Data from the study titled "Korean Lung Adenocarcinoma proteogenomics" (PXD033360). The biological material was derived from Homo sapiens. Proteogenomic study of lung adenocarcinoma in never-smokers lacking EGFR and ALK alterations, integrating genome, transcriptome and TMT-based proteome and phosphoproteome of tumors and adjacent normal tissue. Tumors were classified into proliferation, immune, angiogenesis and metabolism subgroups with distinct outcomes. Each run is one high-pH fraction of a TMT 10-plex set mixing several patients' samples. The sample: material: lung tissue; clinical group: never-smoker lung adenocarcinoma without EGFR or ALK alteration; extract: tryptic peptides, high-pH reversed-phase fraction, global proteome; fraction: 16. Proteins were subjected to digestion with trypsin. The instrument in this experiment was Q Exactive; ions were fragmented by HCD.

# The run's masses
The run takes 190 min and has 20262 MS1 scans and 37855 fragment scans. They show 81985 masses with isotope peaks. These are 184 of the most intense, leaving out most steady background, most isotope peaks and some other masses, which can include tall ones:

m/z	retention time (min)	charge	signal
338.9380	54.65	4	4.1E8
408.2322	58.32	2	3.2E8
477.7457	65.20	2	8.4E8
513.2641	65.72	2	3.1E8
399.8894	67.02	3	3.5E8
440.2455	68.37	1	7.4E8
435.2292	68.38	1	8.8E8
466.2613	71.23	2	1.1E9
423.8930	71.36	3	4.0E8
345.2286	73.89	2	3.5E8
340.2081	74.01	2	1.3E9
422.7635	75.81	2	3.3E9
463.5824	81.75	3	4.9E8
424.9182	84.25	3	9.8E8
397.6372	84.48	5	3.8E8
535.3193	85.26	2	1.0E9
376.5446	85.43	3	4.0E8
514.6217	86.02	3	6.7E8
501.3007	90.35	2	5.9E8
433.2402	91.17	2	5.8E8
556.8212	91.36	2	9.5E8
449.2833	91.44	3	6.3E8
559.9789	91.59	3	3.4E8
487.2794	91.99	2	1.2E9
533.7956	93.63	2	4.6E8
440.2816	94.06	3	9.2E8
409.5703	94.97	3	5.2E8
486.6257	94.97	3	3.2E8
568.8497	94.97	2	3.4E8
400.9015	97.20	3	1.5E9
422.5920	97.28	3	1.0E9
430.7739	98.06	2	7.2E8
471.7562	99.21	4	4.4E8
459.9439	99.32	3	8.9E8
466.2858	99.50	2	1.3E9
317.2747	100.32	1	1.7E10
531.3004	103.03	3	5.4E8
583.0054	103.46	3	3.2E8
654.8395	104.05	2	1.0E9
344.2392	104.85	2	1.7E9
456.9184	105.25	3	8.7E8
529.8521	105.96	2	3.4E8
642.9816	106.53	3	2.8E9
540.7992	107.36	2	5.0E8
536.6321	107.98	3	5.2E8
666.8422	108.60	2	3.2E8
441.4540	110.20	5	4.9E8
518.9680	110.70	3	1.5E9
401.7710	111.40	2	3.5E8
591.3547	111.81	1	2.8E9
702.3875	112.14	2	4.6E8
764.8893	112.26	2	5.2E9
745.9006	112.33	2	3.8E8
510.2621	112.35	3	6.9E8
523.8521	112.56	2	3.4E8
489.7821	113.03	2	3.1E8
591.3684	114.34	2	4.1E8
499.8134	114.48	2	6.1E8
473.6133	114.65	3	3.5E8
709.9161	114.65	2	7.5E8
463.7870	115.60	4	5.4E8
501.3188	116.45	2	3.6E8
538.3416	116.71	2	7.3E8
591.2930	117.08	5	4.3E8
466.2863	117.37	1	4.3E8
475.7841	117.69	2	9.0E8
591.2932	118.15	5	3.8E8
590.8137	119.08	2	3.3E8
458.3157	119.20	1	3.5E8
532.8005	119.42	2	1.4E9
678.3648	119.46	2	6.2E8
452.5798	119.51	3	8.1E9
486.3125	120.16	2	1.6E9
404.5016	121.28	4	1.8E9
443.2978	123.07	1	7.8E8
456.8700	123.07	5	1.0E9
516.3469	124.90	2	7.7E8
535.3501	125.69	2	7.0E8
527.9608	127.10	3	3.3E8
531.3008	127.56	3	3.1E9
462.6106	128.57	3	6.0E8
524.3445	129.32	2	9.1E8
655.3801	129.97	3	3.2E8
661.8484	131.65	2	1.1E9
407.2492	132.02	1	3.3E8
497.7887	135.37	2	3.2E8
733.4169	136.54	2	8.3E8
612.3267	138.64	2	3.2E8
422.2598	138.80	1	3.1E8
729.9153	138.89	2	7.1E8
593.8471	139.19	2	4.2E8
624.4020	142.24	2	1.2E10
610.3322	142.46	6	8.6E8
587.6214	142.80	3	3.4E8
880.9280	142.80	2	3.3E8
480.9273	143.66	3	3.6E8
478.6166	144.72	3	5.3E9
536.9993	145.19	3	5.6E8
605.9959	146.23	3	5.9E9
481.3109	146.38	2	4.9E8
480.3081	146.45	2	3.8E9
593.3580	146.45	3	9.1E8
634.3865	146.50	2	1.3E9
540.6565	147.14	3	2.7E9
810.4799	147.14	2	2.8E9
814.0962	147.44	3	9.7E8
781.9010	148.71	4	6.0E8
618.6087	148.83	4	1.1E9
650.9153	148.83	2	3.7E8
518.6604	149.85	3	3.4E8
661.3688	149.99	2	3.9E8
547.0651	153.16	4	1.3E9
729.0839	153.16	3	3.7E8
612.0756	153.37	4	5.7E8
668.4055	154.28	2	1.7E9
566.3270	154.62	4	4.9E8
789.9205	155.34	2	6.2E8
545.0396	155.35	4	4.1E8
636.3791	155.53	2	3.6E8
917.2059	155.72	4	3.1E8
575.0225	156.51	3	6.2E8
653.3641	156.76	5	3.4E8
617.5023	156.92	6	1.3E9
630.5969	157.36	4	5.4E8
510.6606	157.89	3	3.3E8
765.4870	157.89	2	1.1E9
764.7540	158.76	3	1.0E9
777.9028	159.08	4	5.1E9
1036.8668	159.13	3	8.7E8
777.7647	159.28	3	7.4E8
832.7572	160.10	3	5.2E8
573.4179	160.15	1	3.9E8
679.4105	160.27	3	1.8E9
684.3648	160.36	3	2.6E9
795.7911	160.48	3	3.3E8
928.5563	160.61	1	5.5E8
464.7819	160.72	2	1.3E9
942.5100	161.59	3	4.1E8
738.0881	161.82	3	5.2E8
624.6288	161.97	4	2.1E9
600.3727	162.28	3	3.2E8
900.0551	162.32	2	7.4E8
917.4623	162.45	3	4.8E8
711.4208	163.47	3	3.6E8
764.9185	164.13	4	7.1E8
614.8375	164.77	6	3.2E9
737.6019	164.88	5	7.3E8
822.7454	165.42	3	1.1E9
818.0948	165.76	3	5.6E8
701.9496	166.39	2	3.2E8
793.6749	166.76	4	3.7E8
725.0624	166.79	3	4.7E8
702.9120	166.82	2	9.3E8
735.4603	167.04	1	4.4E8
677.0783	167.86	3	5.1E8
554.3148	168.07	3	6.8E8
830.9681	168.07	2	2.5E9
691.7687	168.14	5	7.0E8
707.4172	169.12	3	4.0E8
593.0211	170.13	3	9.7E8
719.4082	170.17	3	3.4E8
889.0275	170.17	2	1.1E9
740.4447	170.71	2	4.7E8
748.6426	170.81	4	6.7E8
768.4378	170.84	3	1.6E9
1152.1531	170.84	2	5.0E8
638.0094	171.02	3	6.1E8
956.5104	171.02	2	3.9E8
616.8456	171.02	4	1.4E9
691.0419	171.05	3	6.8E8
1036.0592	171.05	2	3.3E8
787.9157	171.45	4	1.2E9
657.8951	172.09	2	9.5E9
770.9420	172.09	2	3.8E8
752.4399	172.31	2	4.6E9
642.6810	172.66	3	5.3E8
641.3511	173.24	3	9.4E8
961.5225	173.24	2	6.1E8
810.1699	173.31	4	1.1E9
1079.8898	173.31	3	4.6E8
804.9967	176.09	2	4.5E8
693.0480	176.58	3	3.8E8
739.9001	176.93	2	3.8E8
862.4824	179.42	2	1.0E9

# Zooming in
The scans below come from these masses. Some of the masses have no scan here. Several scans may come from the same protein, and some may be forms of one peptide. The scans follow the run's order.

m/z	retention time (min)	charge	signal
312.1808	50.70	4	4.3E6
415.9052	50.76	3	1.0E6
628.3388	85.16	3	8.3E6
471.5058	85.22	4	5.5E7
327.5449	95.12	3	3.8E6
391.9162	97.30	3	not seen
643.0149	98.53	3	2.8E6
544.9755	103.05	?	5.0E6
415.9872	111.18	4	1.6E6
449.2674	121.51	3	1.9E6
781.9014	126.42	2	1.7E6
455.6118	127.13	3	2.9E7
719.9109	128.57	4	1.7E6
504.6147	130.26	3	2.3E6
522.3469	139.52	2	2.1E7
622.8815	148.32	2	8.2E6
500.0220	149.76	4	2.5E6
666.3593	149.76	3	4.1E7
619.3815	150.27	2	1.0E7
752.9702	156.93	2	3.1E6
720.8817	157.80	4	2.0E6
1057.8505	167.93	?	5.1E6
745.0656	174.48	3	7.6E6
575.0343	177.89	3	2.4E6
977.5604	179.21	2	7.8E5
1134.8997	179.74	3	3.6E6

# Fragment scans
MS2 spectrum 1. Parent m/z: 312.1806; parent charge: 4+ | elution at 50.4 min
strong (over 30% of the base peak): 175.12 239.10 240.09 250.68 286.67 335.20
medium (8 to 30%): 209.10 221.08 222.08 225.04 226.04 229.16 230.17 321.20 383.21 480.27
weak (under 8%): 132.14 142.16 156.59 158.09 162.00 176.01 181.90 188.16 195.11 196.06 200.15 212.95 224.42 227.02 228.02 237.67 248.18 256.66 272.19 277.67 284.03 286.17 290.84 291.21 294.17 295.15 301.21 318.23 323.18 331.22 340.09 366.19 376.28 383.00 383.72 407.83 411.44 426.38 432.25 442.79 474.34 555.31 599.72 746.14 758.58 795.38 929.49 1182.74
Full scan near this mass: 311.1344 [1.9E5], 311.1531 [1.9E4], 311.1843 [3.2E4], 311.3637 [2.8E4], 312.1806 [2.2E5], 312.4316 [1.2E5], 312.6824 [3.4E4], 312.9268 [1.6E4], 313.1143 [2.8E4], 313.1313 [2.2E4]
Shortlist:
* [TMT6plex]-ARDPPPAHR	firm, 99%
Annotation:
mz,ion
156.59,y(2)²⁺
158.09,y(1)-NH3
175.12,y(1)
195.11,internal-PP
209.10,internal-AH
229.16,b(2)²⁺
230.17,cleaved tag
277.67,b(3)-H2O²⁺
286.67,b(3)²⁺
294.17,y(2)-H2O
295.15,y(2)-NH3
301.21,b(1)
335.20,b(4)²⁺
366.19,y(3)-NH3
383.21,y(3)
383.72,b(5)²⁺
432.25,b(6)²⁺
480.27,y(4)
555.31,b(3)-NH3

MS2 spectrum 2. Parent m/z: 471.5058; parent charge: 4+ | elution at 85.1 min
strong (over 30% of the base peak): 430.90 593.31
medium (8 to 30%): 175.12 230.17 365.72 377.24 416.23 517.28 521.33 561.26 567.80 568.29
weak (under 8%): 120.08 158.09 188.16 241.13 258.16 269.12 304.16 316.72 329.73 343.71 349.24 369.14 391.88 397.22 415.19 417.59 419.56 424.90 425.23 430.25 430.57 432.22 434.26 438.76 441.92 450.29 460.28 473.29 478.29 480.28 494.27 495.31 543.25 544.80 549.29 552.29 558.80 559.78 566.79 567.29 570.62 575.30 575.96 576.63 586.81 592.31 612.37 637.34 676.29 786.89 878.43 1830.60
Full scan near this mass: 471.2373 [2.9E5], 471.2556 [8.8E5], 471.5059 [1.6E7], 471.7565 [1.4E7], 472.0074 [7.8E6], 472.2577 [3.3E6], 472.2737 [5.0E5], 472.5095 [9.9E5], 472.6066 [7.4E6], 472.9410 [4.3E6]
Shortlist:
* [TMT6plex]-FTDTRK[TMT6plex]DEQER	firm, 99%
Annotation:
mz,ion
120.08,immonium F
158.09,y(1)-NH3
175.12,y(1)
230.17,cleaved tag
258.16,internal-TR
304.16,y(2)
349.24,a(1)
377.24,b(1)
397.22,y(7)³⁺
415.19,y(3)-NH3
430.90,y(8)³⁺
432.22,y(3)
450.29,a(2)
460.28,b(2)-H2O
473.29,internal-K[TMT6plex]D
478.29,b(2)
517.28,y(6)²⁺
543.25,y(4)-H2O
561.26,y(4)
575.30,b(3)-H2O
586.81,y(7)-NH3²⁺
593.31,b(3)
637.34,y(8)-NH3²⁺
676.29,y(5)

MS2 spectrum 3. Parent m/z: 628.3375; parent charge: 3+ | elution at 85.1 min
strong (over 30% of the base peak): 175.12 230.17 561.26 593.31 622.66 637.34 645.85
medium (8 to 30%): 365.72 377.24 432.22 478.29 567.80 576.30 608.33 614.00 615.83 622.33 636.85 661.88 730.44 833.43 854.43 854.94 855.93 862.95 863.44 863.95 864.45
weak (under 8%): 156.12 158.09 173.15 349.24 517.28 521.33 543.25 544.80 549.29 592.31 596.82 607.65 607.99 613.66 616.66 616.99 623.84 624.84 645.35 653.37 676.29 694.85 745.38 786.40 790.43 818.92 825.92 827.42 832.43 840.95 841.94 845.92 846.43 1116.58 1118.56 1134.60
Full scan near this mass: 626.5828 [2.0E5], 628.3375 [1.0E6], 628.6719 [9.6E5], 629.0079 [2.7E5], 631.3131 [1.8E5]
Same neutral mass as scan 2, at another charge and at about the same time. Recurring here: scan 2's b(1), b(2), b(3), y(1), y(3), y(4), y(5) and y(6)²⁺.
Shortlist:
* [TMT6plex]-FTDTRK[TMT6plex]DEQER	firm, 99%
Annotation:
mz,ion
158.09,y(1)-NH3
175.12,y(1)
230.17,cleaved tag
349.24,a(1)
377.24,b(1)
432.22,y(3)
478.29,b(2)
517.28,y(6)²⁺
543.25,y(4)-H2O
561.26,y(4)
593.31,b(3)
622.33,p-H2O³⁺
622.66,p-NH3³⁺
636.85,y(8)-H2O²⁺
637.34,y(8)-NH3²⁺
645.85,y(8)²⁺
653.37,b(7)-NH3²⁺
661.88,b(7)²⁺
676.29,y(5)
694.85,y(9)-NH3²⁺
730.44,internal-DTRK[TMT6plex]
745.38,y(10)-NH3²⁺
790.43,b(9)²⁺

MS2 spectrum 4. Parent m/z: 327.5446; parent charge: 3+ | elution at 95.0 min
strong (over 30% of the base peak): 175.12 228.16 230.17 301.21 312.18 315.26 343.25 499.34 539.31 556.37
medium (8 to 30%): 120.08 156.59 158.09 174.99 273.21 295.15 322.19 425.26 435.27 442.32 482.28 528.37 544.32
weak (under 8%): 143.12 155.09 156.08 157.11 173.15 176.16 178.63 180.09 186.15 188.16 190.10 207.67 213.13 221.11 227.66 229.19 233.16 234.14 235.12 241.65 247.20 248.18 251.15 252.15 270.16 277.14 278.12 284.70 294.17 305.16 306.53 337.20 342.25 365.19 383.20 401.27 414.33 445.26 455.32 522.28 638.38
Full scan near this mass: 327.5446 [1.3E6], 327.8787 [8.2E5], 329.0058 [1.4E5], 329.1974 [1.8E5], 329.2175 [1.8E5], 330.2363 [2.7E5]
Shortlist:
* [TMT6plex]-LVGGLHR	firm, 99%
Annotation:
mz,ion
156.59,y(2)²⁺
157.11,y(1)-H2O
158.09,y(1)-NH3
175.12,y(1)
213.13,y(3)²⁺
230.17,cleaved tag
241.65,y(4)²⁺
251.15,internal-LH
270.16,y(5)²⁺
294.17,y(2)-H2O
295.15,y(2)-NH3
312.18,y(2)
315.26,a(1)
343.25,b(1)
365.19,internal-GGLH
414.33,a(2)
425.26,y(3)
442.32,b(2)
482.28,y(4)
499.34,b(3)
522.28,y(5)-NH3
528.37,a(4)
539.31,y(5)
556.37,b(4)
638.38,y(6)

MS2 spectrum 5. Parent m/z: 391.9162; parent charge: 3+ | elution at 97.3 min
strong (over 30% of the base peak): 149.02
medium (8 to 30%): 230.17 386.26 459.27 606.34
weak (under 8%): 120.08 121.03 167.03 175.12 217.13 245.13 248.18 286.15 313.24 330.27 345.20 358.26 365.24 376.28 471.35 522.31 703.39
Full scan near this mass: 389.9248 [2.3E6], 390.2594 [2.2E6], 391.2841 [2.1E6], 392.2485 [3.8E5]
Shortlist: no peptide assigned

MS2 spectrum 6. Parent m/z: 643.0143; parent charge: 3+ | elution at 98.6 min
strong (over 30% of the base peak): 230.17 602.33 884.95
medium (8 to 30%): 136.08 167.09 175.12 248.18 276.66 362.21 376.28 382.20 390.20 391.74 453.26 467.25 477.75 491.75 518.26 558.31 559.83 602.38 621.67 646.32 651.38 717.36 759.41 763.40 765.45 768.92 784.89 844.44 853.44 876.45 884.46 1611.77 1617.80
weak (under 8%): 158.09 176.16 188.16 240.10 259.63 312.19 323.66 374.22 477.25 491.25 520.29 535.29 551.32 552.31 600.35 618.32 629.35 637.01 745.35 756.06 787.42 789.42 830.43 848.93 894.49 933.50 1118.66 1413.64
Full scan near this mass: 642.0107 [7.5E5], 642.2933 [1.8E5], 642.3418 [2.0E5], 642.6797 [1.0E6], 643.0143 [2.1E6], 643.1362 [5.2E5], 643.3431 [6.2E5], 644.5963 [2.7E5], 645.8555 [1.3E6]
Shortlist:
* [TMT6plex]-C[Carbamidomethyl]QQLQQEYSRK[TMT6plex] at M+1	firm, 99%
Annotation:
mz,ion
136.08,immonium Y
230.17,cleaved tag
362.21,a(1)
376.28,y(1)
390.20,b(1)
391.74,y(4)²⁺
518.26,b(2)
520.29,y(6)²⁺
602.38,y(3)-NH3
618.32,a(3)
637.01,p-NH3³⁺
646.32,b(3)
759.41,b(4)
765.45,y(4)-NH3
768.92,y(10)²⁺
894.49,y(5)-NH3

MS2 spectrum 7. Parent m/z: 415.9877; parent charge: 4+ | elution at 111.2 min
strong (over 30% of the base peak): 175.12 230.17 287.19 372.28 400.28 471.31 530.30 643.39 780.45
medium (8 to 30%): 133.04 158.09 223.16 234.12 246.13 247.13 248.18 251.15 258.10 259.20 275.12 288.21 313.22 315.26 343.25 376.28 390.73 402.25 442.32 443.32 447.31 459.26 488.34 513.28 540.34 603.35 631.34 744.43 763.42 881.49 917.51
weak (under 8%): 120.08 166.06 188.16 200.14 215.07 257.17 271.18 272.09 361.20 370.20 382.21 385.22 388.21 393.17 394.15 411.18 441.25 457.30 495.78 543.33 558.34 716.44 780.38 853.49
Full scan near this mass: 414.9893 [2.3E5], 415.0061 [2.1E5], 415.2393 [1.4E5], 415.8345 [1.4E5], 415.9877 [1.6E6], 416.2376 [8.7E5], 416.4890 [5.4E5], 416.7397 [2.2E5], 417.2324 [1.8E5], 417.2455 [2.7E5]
Shortlist:
* [TMT6plex]-GLAC[Carbamidomethyl]LHHLQNLR	firm, 99%
Annotation:
mz,ion
133.04,immonium C(cam)
158.09,y(1)-NH3
175.12,y(1)
223.16,internal-LH-CO
230.17,cleaved tag
247.13,internal-HH-CO
251.15,internal-LH
259.20,a(1)
271.18,y(2)-NH3
275.12,internal-HH
287.19,b(1)
288.21,y(2)
372.28,a(2)
382.21,y(6)-NH3²⁺
385.22,y(3)-NH3
388.21,internal-LHH
390.73,y(6)²⁺
400.28,b(2)
402.25,y(3)
411.18,internal-C[Carbamidomethyl]LH
441.25,b(6)²⁺
443.32,a(3)
459.26,y(7)²⁺
471.31,b(3)
513.28,y(4)-NH3
530.30,y(4)
603.35,a(4)
631.34,b(4)
643.39,y(5)
716.44,a(5)
744.43,b(5)
763.42,y(6)-NH3
780.45,y(6)
853.49,a(6)
881.49,b(6)
917.51,y(7)

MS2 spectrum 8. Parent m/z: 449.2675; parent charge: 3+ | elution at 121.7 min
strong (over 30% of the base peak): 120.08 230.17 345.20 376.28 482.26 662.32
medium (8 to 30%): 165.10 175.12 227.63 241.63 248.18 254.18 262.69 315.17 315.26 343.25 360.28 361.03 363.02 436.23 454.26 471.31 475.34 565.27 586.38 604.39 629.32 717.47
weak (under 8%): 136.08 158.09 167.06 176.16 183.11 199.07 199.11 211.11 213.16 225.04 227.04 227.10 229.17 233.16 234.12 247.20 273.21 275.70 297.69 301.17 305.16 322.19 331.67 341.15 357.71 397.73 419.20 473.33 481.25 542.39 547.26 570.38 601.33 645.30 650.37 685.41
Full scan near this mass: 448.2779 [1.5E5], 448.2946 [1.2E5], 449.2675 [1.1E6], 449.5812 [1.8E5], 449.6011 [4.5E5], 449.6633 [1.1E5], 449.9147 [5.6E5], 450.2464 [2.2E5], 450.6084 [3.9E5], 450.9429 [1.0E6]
Shortlist:
* [TMT6plex]-DHFLEVK[TMT6plex]	firm, 99%
Annotation:
mz,ion
120.08,immonium F
230.17,cleaved tag
241.63,b(2)²⁺
315.17,b(3)²⁺
345.20,b(1)
376.28,y(1)
436.23,b(5)²⁺
454.26,a(2)
475.34,y(2)
482.26,b(2)
586.38,y(3)-H2O
601.33,a(3)
604.39,y(3)
629.32,b(3)
717.47,y(4)

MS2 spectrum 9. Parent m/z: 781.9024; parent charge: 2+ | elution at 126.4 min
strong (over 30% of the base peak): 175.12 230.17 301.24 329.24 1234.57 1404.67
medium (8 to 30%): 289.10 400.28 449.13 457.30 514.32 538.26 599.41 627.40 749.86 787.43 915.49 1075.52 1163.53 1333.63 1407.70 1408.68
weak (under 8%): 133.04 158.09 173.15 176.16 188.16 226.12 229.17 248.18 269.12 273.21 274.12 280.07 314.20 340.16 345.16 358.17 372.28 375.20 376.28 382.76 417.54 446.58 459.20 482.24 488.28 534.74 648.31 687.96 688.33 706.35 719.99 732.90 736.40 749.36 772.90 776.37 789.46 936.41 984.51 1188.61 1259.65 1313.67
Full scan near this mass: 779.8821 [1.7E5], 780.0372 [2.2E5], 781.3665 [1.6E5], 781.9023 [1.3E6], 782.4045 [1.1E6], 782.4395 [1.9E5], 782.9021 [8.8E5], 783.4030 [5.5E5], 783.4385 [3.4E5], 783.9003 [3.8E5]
Shortlist:
* [TMT6plex]-VAGGIC[Carbamidomethyl]QC[Carbamidomethyl]LAER	firm, 99%
Annotation:
mz,ion
133.04,immonium C(cam)
158.09,y(1)-NH3
175.12,y(1)
230.17,cleaved tag
274.12,internal-IC[Carbamidomethyl]
289.10,internal-C[Carbamidomethyl]Q
301.24,a(1)
329.24,b(1)
345.16,internal-C[Carbamidomethyl]LA
358.17,y(3)-NH3
372.28,a(2)
375.20,y(3)
400.28,b(2)
449.13,internal-C[Carbamidomethyl]QC[Carbamidomethyl]
457.30,b(3)
459.20,internal-GIC[Carbamidomethyl]Q
488.28,y(4)
514.32,b(4)
599.41,a(5)
627.40,b(5)
648.31,y(5)
772.90,p-H2O²⁺
776.37,y(6)
787.43,b(6)
915.49,b(7)
936.41,y(7)
1075.52,b(8)
1163.53,y(10)
1188.61,b(9)
1234.57,y(11)
1259.65,b(10)

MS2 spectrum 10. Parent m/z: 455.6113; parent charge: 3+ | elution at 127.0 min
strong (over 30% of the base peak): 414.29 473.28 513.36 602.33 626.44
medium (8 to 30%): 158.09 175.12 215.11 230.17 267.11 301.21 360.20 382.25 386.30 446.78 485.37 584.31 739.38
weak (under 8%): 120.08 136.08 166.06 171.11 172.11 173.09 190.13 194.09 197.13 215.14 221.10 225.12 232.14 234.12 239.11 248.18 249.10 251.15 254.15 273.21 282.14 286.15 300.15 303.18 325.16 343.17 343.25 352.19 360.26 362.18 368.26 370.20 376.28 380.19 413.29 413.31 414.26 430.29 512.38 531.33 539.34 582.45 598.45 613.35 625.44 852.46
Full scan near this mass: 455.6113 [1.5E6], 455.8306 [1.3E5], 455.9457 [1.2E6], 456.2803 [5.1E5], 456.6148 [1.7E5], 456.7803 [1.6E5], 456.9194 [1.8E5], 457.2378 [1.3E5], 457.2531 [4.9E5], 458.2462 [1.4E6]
Shortlist:
* [TMT6plex]-ALVLHELGAGR	firm, 99%
Annotation:
mz,ion
158.09,y(1)-NH3
171.11,internal-LG
175.12,y(1)
215.11,y(2)-NH3
230.17,cleaved tag
232.14,y(2)
239.11,internal-HE-CO
249.10,internal-HE-H2O
251.15,internal-LH
267.11,internal-HE
273.21,a(1)
282.14,internal-ELG-H2O
286.15,y(3)-NH3
300.15,internal-ELG
301.21,b(1)
303.18,y(3)
343.17,y(4)-NH3
360.20,y(4)
362.18,internal-LHE-H2O
370.20,y(7)²⁺
380.19,internal-LHE
382.25,b(5)²⁺
386.30,a(2)
414.29,b(2)
446.78,b(6)²⁺
473.28,y(5)
485.37,a(3)
513.36,b(3)
584.31,y(6)-H2O
598.45,a(4)
602.33,y(6)
626.44,b(4)
739.38,y(7)
852.46,y(8)

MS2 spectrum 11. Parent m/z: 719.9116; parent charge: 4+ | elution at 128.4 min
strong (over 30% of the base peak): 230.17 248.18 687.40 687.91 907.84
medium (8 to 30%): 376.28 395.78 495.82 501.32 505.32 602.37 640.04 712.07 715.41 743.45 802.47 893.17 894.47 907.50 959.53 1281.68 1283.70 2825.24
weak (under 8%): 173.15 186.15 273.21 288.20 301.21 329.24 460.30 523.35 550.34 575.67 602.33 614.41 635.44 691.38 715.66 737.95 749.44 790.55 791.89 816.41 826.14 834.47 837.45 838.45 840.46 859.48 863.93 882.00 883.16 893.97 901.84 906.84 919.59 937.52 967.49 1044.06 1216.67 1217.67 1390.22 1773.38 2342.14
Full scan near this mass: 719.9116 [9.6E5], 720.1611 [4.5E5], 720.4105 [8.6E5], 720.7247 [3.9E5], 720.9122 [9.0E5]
Shortlist:
* [TMT6plex]-ATVLESEGTRESAINVAEGK[TMT6plex]K[TMT6plex]	firm, 99%
Annotation:
mz,ion
230.17,cleaved tag
273.21,a(1)
301.21,b(1)
376.28,y(1)
395.78,y(3)²⁺
460.30,y(4)²⁺
495.82,y(5)²⁺
501.32,b(3)
602.37,y(7)²⁺
614.41,b(4)
640.04,y(14)³⁺
712.07,y(16)³⁺
715.41,p-H2O⁴⁺
715.66,p-NH3⁴⁺
737.95,y(10)²⁺
743.45,b(5)
790.55,y(3)
802.47,y(11)²⁺
837.45,b(14)²⁺
859.48,y(20)³⁺
894.47,b(15)²⁺
919.59,y(4)
959.53,b(7)
1044.06,b(18)²⁺

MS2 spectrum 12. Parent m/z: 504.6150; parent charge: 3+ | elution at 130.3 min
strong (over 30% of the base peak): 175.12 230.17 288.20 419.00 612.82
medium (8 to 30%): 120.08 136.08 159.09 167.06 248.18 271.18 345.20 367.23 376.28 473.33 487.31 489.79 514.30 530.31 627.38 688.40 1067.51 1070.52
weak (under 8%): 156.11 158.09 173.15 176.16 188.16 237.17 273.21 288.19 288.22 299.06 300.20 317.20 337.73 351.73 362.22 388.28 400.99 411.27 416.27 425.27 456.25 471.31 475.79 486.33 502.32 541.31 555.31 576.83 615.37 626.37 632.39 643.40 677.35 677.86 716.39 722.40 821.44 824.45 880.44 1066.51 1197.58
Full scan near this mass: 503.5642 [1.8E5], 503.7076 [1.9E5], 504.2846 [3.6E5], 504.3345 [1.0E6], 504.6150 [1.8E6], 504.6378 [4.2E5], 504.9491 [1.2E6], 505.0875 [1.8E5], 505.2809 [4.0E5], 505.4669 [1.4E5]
Shortlist:
* [TMT6plex]-DK[TMT6plex]FEMDLR	firm, 99%
Annotation:
mz,ion
120.08,immonium F
158.09,y(1)-NH3
175.12,y(1)
230.17,cleaved tag
271.18,y(2)-NH3
288.20,y(2)
317.20,a(1)
345.20,b(1)
351.73,b(2)²⁺
425.27,b(3)²⁺
489.79,b(4)²⁺
555.31,b(5)²⁺
612.82,b(6)²⁺

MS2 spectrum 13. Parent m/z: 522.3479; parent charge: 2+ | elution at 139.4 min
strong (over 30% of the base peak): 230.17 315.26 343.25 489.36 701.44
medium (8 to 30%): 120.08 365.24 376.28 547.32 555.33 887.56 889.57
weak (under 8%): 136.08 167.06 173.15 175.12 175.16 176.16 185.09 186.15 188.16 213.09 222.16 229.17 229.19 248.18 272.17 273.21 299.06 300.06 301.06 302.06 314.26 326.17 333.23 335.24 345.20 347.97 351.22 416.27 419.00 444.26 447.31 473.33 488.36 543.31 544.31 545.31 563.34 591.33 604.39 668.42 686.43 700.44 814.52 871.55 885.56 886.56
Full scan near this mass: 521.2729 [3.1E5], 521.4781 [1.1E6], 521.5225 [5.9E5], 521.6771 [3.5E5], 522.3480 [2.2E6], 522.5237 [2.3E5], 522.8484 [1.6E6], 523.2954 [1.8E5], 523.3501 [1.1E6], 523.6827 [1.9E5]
Shortlist: none found

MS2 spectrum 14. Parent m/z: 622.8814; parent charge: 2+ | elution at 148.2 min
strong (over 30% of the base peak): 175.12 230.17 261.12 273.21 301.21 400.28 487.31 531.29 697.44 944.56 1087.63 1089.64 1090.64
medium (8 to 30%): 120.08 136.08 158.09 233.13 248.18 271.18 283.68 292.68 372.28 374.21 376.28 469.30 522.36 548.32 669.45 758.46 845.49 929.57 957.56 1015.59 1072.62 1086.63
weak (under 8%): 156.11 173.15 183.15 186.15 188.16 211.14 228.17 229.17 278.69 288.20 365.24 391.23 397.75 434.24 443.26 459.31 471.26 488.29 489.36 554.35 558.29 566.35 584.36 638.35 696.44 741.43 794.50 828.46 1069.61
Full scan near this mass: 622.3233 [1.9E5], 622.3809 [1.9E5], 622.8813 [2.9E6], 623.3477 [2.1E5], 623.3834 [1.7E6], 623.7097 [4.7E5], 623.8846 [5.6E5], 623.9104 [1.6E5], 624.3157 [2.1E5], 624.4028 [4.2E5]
Shortlist:
* [TMT6plex]-AVSPLPYLR	firm, 99%
Annotation:
mz,ion
136.08,immonium Y
158.09,y(1)-NH3
175.12,y(1)
183.15,internal-PL-CO
211.14,internal-PL
230.17,cleaved tag
233.13,internal-PY-CO
261.12,internal-PY
271.18,y(2)-NH3
273.21,a(1)
288.20,y(2)
301.21,b(1)
372.28,a(2)
374.21,internal-LPY
400.28,b(2)
434.24,y(3)-NH3
459.31,a(3)
469.30,b(3)-H2O
471.26,internal-PLPY
487.31,b(3)
531.29,y(4)-NH3
548.32,y(4)
566.35,b(4)-H2O
584.36,b(4)
669.45,a(5)
697.44,b(5)
741.43,y(6)-NH3
758.46,y(6)
794.50,b(6)
828.46,y(7)-NH3
845.49,y(7)
929.57,a(7)
944.56,y(8)
957.56,b(7)

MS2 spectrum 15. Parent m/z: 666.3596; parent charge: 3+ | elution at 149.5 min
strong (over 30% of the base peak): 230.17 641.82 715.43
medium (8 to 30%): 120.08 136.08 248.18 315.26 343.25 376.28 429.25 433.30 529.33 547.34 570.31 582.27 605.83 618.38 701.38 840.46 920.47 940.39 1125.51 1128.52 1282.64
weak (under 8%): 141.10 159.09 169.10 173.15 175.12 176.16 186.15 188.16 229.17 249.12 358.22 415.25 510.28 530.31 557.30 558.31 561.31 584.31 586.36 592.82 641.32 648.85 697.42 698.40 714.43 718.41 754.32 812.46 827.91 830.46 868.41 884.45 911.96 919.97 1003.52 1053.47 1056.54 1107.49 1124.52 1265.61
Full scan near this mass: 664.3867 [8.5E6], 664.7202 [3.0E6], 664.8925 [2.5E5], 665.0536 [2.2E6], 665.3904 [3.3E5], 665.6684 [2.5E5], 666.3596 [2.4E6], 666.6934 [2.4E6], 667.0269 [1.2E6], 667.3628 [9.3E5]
Shortlist:
* [TMT6plex]-LWGDRYFDPANGK[TMT6plex]	firm, 99%
Annotation:
mz,ion
120.08,immonium F
136.08,immonium Y
141.10,internal-PA-CO
159.09,immonium W
169.10,internal-PA
230.17,cleaved tag
315.26,a(1)
343.25,b(1)
358.22,y(5)²⁺
376.28,y(1)
429.25,b(5)²⁺
433.30,y(2)
529.33,b(2)
530.31,y(3)-NH3
547.34,y(3)
582.27,internal-DRYF
584.31,b(7)²⁺
586.36,b(3)
618.38,y(4)
641.82,b(8)²⁺
648.85,y(9)²⁺
698.40,y(5)-NH3
701.38,b(4)
715.43,y(5)
827.91,y(12)²⁺
830.46,y(6)
840.46,b(5)-NH3
1003.52,b(6)-NH3
1265.61,b(8)-NH3
1282.64,b(8)

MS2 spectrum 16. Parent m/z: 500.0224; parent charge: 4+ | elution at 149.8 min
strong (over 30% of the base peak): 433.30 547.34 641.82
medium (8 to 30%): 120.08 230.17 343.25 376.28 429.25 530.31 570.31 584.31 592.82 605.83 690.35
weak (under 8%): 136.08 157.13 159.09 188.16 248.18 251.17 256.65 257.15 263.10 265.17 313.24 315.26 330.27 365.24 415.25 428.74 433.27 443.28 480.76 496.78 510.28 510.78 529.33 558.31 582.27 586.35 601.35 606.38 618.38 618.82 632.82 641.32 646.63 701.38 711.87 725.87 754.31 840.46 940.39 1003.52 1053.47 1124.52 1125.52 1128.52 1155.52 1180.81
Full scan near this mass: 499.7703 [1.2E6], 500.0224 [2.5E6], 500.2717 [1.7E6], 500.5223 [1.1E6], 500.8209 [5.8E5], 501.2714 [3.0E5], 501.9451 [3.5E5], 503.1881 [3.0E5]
The same neutral mass as scan 15, at another charge and at about the same time. The peaks in common include that scan's b(4), b(5)²⁺, b(7)²⁺, b(8)²⁺, y(1), y(2), y(3) and y(4).
Shortlist:
* [TMT6plex]-LWGDRYFDPANGK[TMT6plex]	firm, 99%
Annotation:
mz,ion
120.08,immonium F
136.08,immonium Y
159.09,immonium W
230.17,cleaved tag
263.10,internal-FD
315.26,a(1)
343.25,b(1)
376.28,y(1)
429.25,b(5)²⁺
433.30,y(2)
510.78,b(6)²⁺
529.33,b(2)
530.31,y(3)-NH3
547.34,y(3)
582.27,internal-DRYF
584.31,b(7)²⁺
586.35,b(3)
601.35,y(4)-NH3
618.38,y(4)
632.82,b(8)-H2O²⁺
641.82,b(8)²⁺
690.35,b(9)²⁺
701.38,b(4)
725.87,b(10)²⁺
840.46,b(5)-NH3
1003.52,b(6)-NH3

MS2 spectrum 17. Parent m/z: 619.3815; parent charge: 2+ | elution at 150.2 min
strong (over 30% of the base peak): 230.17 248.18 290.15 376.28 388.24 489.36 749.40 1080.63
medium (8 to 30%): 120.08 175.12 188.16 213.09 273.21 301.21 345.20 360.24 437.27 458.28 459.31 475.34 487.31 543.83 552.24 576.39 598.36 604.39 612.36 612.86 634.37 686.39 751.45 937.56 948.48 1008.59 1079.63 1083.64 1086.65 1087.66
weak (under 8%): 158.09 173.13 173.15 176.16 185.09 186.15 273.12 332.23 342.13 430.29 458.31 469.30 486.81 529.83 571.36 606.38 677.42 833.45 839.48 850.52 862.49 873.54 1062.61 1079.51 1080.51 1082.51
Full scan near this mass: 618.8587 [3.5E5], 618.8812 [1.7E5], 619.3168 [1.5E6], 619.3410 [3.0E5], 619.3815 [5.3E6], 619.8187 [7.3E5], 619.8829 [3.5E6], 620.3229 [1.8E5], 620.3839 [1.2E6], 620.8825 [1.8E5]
Shortlist:
* [TMT6plex]-ASVFDLK[TMT6plex]	firm, 99%
Annotation:
mz,ion
120.08,immonium F
230.17,cleaved tag
273.21,a(1)
301.21,b(1)
360.24,a(2)
376.28,y(1)
388.24,b(2)
459.31,a(3)
469.30,b(3)-H2O
487.31,b(3)
489.36,y(2)
604.39,y(3)
606.38,a(4)
634.37,b(4)
749.40,b(5)
751.45,y(4)
850.52,y(5)
862.49,b(6)
937.56,y(6)

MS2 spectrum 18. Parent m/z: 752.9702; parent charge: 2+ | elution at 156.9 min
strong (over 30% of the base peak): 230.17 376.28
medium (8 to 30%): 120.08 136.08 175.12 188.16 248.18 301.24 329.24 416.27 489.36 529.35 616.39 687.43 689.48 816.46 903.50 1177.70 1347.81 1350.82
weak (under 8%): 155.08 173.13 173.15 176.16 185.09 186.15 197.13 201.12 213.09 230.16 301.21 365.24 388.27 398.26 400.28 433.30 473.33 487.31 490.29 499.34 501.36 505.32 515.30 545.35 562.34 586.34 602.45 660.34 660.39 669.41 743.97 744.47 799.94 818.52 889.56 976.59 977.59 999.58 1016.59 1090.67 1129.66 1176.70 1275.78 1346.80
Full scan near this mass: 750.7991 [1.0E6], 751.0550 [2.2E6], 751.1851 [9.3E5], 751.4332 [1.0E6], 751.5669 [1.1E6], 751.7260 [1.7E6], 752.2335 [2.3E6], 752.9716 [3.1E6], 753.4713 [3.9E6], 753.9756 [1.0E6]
Shortlist:
* [TMT6plex]-VSLSAESLLK[TMT6plex]	firm, 99%
Annotation:
mz,ion
173.13,internal-SL-CO
201.12,internal-SL
230.17,cleaved tag
301.24,a(1)
329.24,b(1)
376.28,y(1)
388.27,a(2)
398.26,b(2)-H2O
416.27,b(2)
489.36,y(2)
501.36,a(3)
529.35,b(3)
602.45,y(3)
616.39,b(4)
669.41,b(5)-H2O
687.43,b(5)
689.48,y(4)
743.97,p-H2O²⁺
744.47,p-NH3²⁺
816.46,b(6)
818.52,y(5)
889.56,y(6)
903.50,b(7)
976.59,y(7)
977.59,y(7) M+1
1016.59,b(8)
1129.66,b(9)
1176.70,y(9)
1177.70,y(9) M+1

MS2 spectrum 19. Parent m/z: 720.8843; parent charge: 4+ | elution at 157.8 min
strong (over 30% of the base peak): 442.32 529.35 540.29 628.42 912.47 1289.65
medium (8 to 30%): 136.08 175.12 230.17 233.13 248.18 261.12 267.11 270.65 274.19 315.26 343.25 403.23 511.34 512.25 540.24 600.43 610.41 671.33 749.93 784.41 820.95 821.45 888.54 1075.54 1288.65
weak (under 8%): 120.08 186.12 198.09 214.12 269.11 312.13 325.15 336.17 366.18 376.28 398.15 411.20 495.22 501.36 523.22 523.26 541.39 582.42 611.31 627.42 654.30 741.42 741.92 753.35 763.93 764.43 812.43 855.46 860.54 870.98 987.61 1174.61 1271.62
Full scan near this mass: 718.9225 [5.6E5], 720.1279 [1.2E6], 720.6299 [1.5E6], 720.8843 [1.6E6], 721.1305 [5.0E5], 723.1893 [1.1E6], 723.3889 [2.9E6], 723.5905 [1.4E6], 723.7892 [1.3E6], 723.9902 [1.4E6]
Shortlist:
* [TMT6plex]-LVSVPYVGGNM[Oxidation]EVNVYGAIMHEVR at M+2	good, 85%
Annotation:
mz,ion
136.08,immonium Y
175.12,y(1)
186.12,internal-VN-CO
214.12,internal-VN
230.17,cleaved tag
233.13,internal-PY-CO
261.12,internal-PY
267.11,internal-HE
269.11,internal-MH
270.65,y(4)²⁺
274.19,y(2)
315.26,a(1)
336.17,y(5)²⁺
343.25,b(1)
366.18,internal-HEV
398.15,internal-MHE
403.23,y(3)
442.32,b(2)
501.36,a(3)
511.34,b(3)-H2O
523.26,y(4)-NH3
529.35,b(3)
540.29,y(4)
600.43,a(4)
610.41,b(4)-H2O
628.42,b(4)
671.33,y(5)
784.41,y(6)
855.46,y(7)
860.54,a(6)
888.54,b(6)
912.47,y(8)
987.61,b(7)
1075.54,y(9)
1174.61,y(10)
1271.62,y(11)-NH3
1288.65,y(11)
1289.65,y(11) M+1

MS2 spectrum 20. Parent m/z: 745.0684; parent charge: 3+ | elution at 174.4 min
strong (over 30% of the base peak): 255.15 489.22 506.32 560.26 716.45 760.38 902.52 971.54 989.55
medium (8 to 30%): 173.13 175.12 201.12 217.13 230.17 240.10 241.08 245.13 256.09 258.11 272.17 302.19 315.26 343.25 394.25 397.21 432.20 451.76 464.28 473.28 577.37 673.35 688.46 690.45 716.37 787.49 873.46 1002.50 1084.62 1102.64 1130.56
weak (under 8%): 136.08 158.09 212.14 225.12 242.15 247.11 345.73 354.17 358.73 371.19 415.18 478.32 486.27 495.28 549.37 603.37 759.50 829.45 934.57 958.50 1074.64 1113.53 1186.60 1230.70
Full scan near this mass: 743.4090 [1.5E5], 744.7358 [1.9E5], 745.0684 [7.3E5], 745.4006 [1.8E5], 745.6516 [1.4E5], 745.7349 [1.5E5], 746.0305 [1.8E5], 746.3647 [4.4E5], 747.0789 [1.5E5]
Shortlist:
* [TMT6plex]-LYPLADSLQELSLAGC[Carbamidomethyl]PR at M+1	firm, 99%
Annotation:
mz,ion
136.08,immonium Y
158.09,y(1)-NH3
173.13,internal-SL-CO
175.12,y(1)
201.12,internal-SL
230.17,cleaved tag
240.10,internal-QE-H2O
242.15,internal-LQ
255.15,y(2)-NH3
258.11,internal-QE
272.17,y(2)
315.26,a(1)
343.25,b(1)
371.19,internal-LQE
397.21,internal-PLAD
415.18,y(3)-NH3
432.20,y(3)
478.32,a(2)
489.22,y(4)
506.32,b(2)
560.26,y(5)
603.37,b(3)
673.35,y(6)
688.46,a(4)
716.45,b(4)
759.50,a(5)
760.38,y(7)
787.49,b(5)
873.46,y(8)
902.52,b(6)
971.54,b(7)-H2O
989.55,b(7)
1002.50,y(9)
1074.64,a(8)
1084.62,b(8)-H2O
1102.64,b(8)
1113.53,y(10)-NH3
1130.56,y(10)
1230.70,b(9)

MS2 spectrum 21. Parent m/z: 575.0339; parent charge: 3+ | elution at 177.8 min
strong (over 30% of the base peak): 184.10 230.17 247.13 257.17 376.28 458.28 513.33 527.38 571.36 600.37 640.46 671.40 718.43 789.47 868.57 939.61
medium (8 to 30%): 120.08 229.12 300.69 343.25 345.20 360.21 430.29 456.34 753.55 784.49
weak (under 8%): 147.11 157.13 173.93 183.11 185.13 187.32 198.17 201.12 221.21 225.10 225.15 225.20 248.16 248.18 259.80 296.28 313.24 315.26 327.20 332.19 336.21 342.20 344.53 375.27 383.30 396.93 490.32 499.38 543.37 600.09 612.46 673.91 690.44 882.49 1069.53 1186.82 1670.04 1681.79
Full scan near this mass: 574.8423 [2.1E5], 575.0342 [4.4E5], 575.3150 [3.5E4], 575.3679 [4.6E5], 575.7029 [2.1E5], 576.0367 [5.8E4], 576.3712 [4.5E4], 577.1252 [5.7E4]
Shortlist:
* [TMT6plex]-LLALLDALASHK[TMT6plex]	firm, 99%
Annotation:
mz,ion
157.13,internal-LA-CO
185.13,internal-LA
201.12,internal-LD-CO
225.10,internal-SH
229.12,internal-LD
230.17,cleaved tag
257.17,y(2)²⁺
300.69,y(3)²⁺
315.26,a(1)
327.20,y(4)-H2O²⁺
336.21,y(4)²⁺
342.20,internal-LLD
343.25,b(1)
376.28,y(1)
456.34,b(2)
499.38,a(3)
513.33,y(2)
527.38,b(3)
600.37,y(3)
612.46,a(4)
640.46,b(4)
671.40,y(4)
753.55,b(5)
784.49,y(5)
868.57,b(6)
939.61,b(7)

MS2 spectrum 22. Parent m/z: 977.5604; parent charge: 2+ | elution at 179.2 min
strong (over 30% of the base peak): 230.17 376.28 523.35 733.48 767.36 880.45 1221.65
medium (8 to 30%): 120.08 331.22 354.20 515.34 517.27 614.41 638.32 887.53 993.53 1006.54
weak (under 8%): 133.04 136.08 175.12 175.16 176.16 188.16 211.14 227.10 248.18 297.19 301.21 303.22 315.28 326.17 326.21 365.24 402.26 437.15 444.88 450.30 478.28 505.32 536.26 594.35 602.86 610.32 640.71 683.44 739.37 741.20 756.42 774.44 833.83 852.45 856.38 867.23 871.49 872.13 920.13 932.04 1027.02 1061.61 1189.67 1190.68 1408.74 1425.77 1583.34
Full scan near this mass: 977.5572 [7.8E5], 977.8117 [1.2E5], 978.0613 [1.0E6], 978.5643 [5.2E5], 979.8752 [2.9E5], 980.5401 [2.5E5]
Shortlist:
* [TMT6plex]-TFC[Carbamidomethyl]Q[Deamidated]LILDPIFK[TMT6plex]	firm, 99%
Annotation:
mz,ion
120.08,immonium F
133.04,immonium C(cam)
211.14,internal-PI
230.17,cleaved tag
303.22,a(1)
326.17,internal-LDP
331.22,b(1)
376.28,y(1)
437.15,internal-FC[Carbamidomethyl]Q[Deamidated]
450.30,a(2)
478.28,b(2)
523.35,y(2)
610.32,a(3)
638.32,b(3)
733.48,y(4)
739.37,a(4)
767.36,b(4)
852.45,a(5)
880.45,b(5)
993.53,b(6)
1221.65,b(8)

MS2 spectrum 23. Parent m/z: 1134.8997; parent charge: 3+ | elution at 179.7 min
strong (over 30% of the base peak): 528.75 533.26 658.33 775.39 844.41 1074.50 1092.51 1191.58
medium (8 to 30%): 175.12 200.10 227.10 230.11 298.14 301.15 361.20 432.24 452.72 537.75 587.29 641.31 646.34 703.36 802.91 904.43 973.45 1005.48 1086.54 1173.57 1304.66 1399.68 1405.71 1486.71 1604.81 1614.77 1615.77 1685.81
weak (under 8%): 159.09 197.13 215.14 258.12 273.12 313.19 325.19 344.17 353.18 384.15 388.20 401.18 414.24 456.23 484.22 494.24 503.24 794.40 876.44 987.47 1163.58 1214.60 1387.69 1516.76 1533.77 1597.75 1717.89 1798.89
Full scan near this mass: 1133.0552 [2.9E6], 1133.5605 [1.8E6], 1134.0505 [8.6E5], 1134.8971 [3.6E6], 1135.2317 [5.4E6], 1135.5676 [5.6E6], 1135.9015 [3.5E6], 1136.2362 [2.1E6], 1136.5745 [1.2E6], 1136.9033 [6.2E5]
Shortlist:
* [TMT6plex]-GMDLEETSVLTQALAQSGQQLEWPEAWR	firm, 99%
Annotation:
mz,ion
159.09,immonium W
175.12,y(1)
197.13,internal-LT-H2O
200.10,internal-QA
215.14,internal-LT
227.10,internal-PE
230.11,internal-TQ
258.12,internal-AW
273.12,internal-QSG
298.14,internal-PEA
301.15,internal-TQA
313.19,internal-QAL
344.17,y(2)-NH3
361.20,y(2)
401.18,internal-QSGQ
414.24,internal-LTQA
432.24,y(3)
484.22,internal-WPEA
533.26,b(3)
641.31,y(5)-NH3
646.34,b(4)
658.33,y(5)
775.39,b(5)
844.41,y(6)
876.44,a(6)
904.43,b(6)
973.45,y(7)
987.47,b(7)-H2O
1005.48,b(7)
1074.50,b(8)-H2O
1086.54,y(8)
1092.51,b(8)
1163.58,a(9)
1173.57,b(9)-H2O
1191.58,b(9)
1214.60,y(9)
1304.66,b(10)
1387.69,b(11)-H2O
1399.68,y(11)
1405.71,b(11)
1486.71,y(12)
1533.77,b(12)
1597.75,y(13)-NH3
1604.81,b(13)
1614.77,y(13)
1615.77,y(13) M+1
1685.81,y(14)
1717.89,b(14)
1798.89,y(15)

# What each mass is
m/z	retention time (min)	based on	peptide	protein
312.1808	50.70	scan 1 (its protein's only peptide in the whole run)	[TMT6plex]-ARDPPPAHR	MTCH1 (rests on one peptide)
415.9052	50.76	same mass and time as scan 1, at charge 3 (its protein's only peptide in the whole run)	[TMT6plex]-ARDPPPAHR	MTCH1 (rests on one peptide)
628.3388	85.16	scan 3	[TMT6plex]-FTDTRK[TMT6plex]DEQER	EEF2
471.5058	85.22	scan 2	[TMT6plex]-FTDTRK[TMT6plex]DEQER	EEF2
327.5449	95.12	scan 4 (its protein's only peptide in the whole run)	[TMT6plex]-LVGGLHR	CD5L (rests on one peptide)
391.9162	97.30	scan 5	not assigned	-
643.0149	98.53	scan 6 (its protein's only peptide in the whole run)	[TMT6plex]-C[Carbamidomethyl]QQLQQEYSRK[TMT6plex] at M+1	CDK5RAP3 (rests on one peptide)
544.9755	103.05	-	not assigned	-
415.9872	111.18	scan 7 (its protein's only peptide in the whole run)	[TMT6plex]-GLAC[Carbamidomethyl]LHHLQNLR	DMAC2 (rests on one peptide)
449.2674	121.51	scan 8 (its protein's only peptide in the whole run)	[TMT6plex]-DHFLEVK[TMT6plex]	CEMIP (rests on one peptide)
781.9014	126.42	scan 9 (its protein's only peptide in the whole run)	[TMT6plex]-VAGGIC[Carbamidomethyl]QC[Carbamidomethyl]LAER	SFTPB (rests on one peptide)
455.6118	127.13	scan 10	[TMT6plex]-ALVLHELGAGR	TYMP
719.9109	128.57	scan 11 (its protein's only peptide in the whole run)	[TMT6plex]-ATVLESEGTRESAINVAEGK[TMT6plex]K[TMT6plex]	STOML2 (rests on one peptide)
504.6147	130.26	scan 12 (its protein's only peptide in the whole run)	[TMT6plex]-DK[TMT6plex]FEMDLR	PLVAP (rests on one peptide)
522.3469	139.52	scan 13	not assigned	-
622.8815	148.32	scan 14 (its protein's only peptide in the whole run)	[TMT6plex]-AVSPLPYLR	VWF (rests on one peptide)
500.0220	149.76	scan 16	[TMT6plex]-LWGDRYFDPANGK[TMT6plex]	EEF2
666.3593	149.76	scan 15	[TMT6plex]-LWGDRYFDPANGK[TMT6plex]	EEF2
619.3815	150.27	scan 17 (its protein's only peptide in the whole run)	[TMT6plex]-ASVFDLK[TMT6plex]	SLC67A1 (rests on one peptide)
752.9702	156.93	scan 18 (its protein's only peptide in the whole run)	[TMT6plex]-VSLSAESLLK[TMT6plex]	ELF2 (rests on one peptide)
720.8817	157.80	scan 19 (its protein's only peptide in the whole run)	[TMT6plex]-LVSVPYVGGNM[Oxidation]EVNVYGAIMHEVR at M+2	VWF (rests on one peptide)
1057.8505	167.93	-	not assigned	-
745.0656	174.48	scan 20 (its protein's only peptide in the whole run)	[TMT6plex]-LYPLADSLQELSLAGC[Carbamidomethyl]PR at M+1	DMAC2 (rests on one peptide)
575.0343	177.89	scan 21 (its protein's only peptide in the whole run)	[TMT6plex]-LLALLDALASHK[TMT6plex]	VIRMA (rests on one peptide)
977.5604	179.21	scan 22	[TMT6plex]-TFC[Carbamidomethyl]Q[Deamidated]LILDPIFK[TMT6plex]	EEF2
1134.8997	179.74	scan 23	[TMT6plex]-GMDLEETSVLTQALAQSGQQLEWPEAWR	TYMP

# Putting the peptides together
- Scans 2, 3, 15, 16 and 22: 3 peptides of Elongation factor 2 (EEF2, P13639). These scans cover residues 56-66, 260-272 and 288-299 of its 858 residues.
- Scans 7 and 20: 2 peptides of Distal membrane-arm assembly complex protein 2 (DMAC2, Q9NW81). These scans cover residues 169-186 and 191-202 of its 257 residues.
- Scans 10 and 23: 2 peptides of Thymidine phosphorylase (TYMP, P19971). These scans cover residues 82-109 and 398-408 of its 482 residues.
- Scans 14 and 19: 2 peptides of von Willebrand factor (VWF, P04275). These scans cover residues 598-606 and 2028-2051 of its 2813 residues.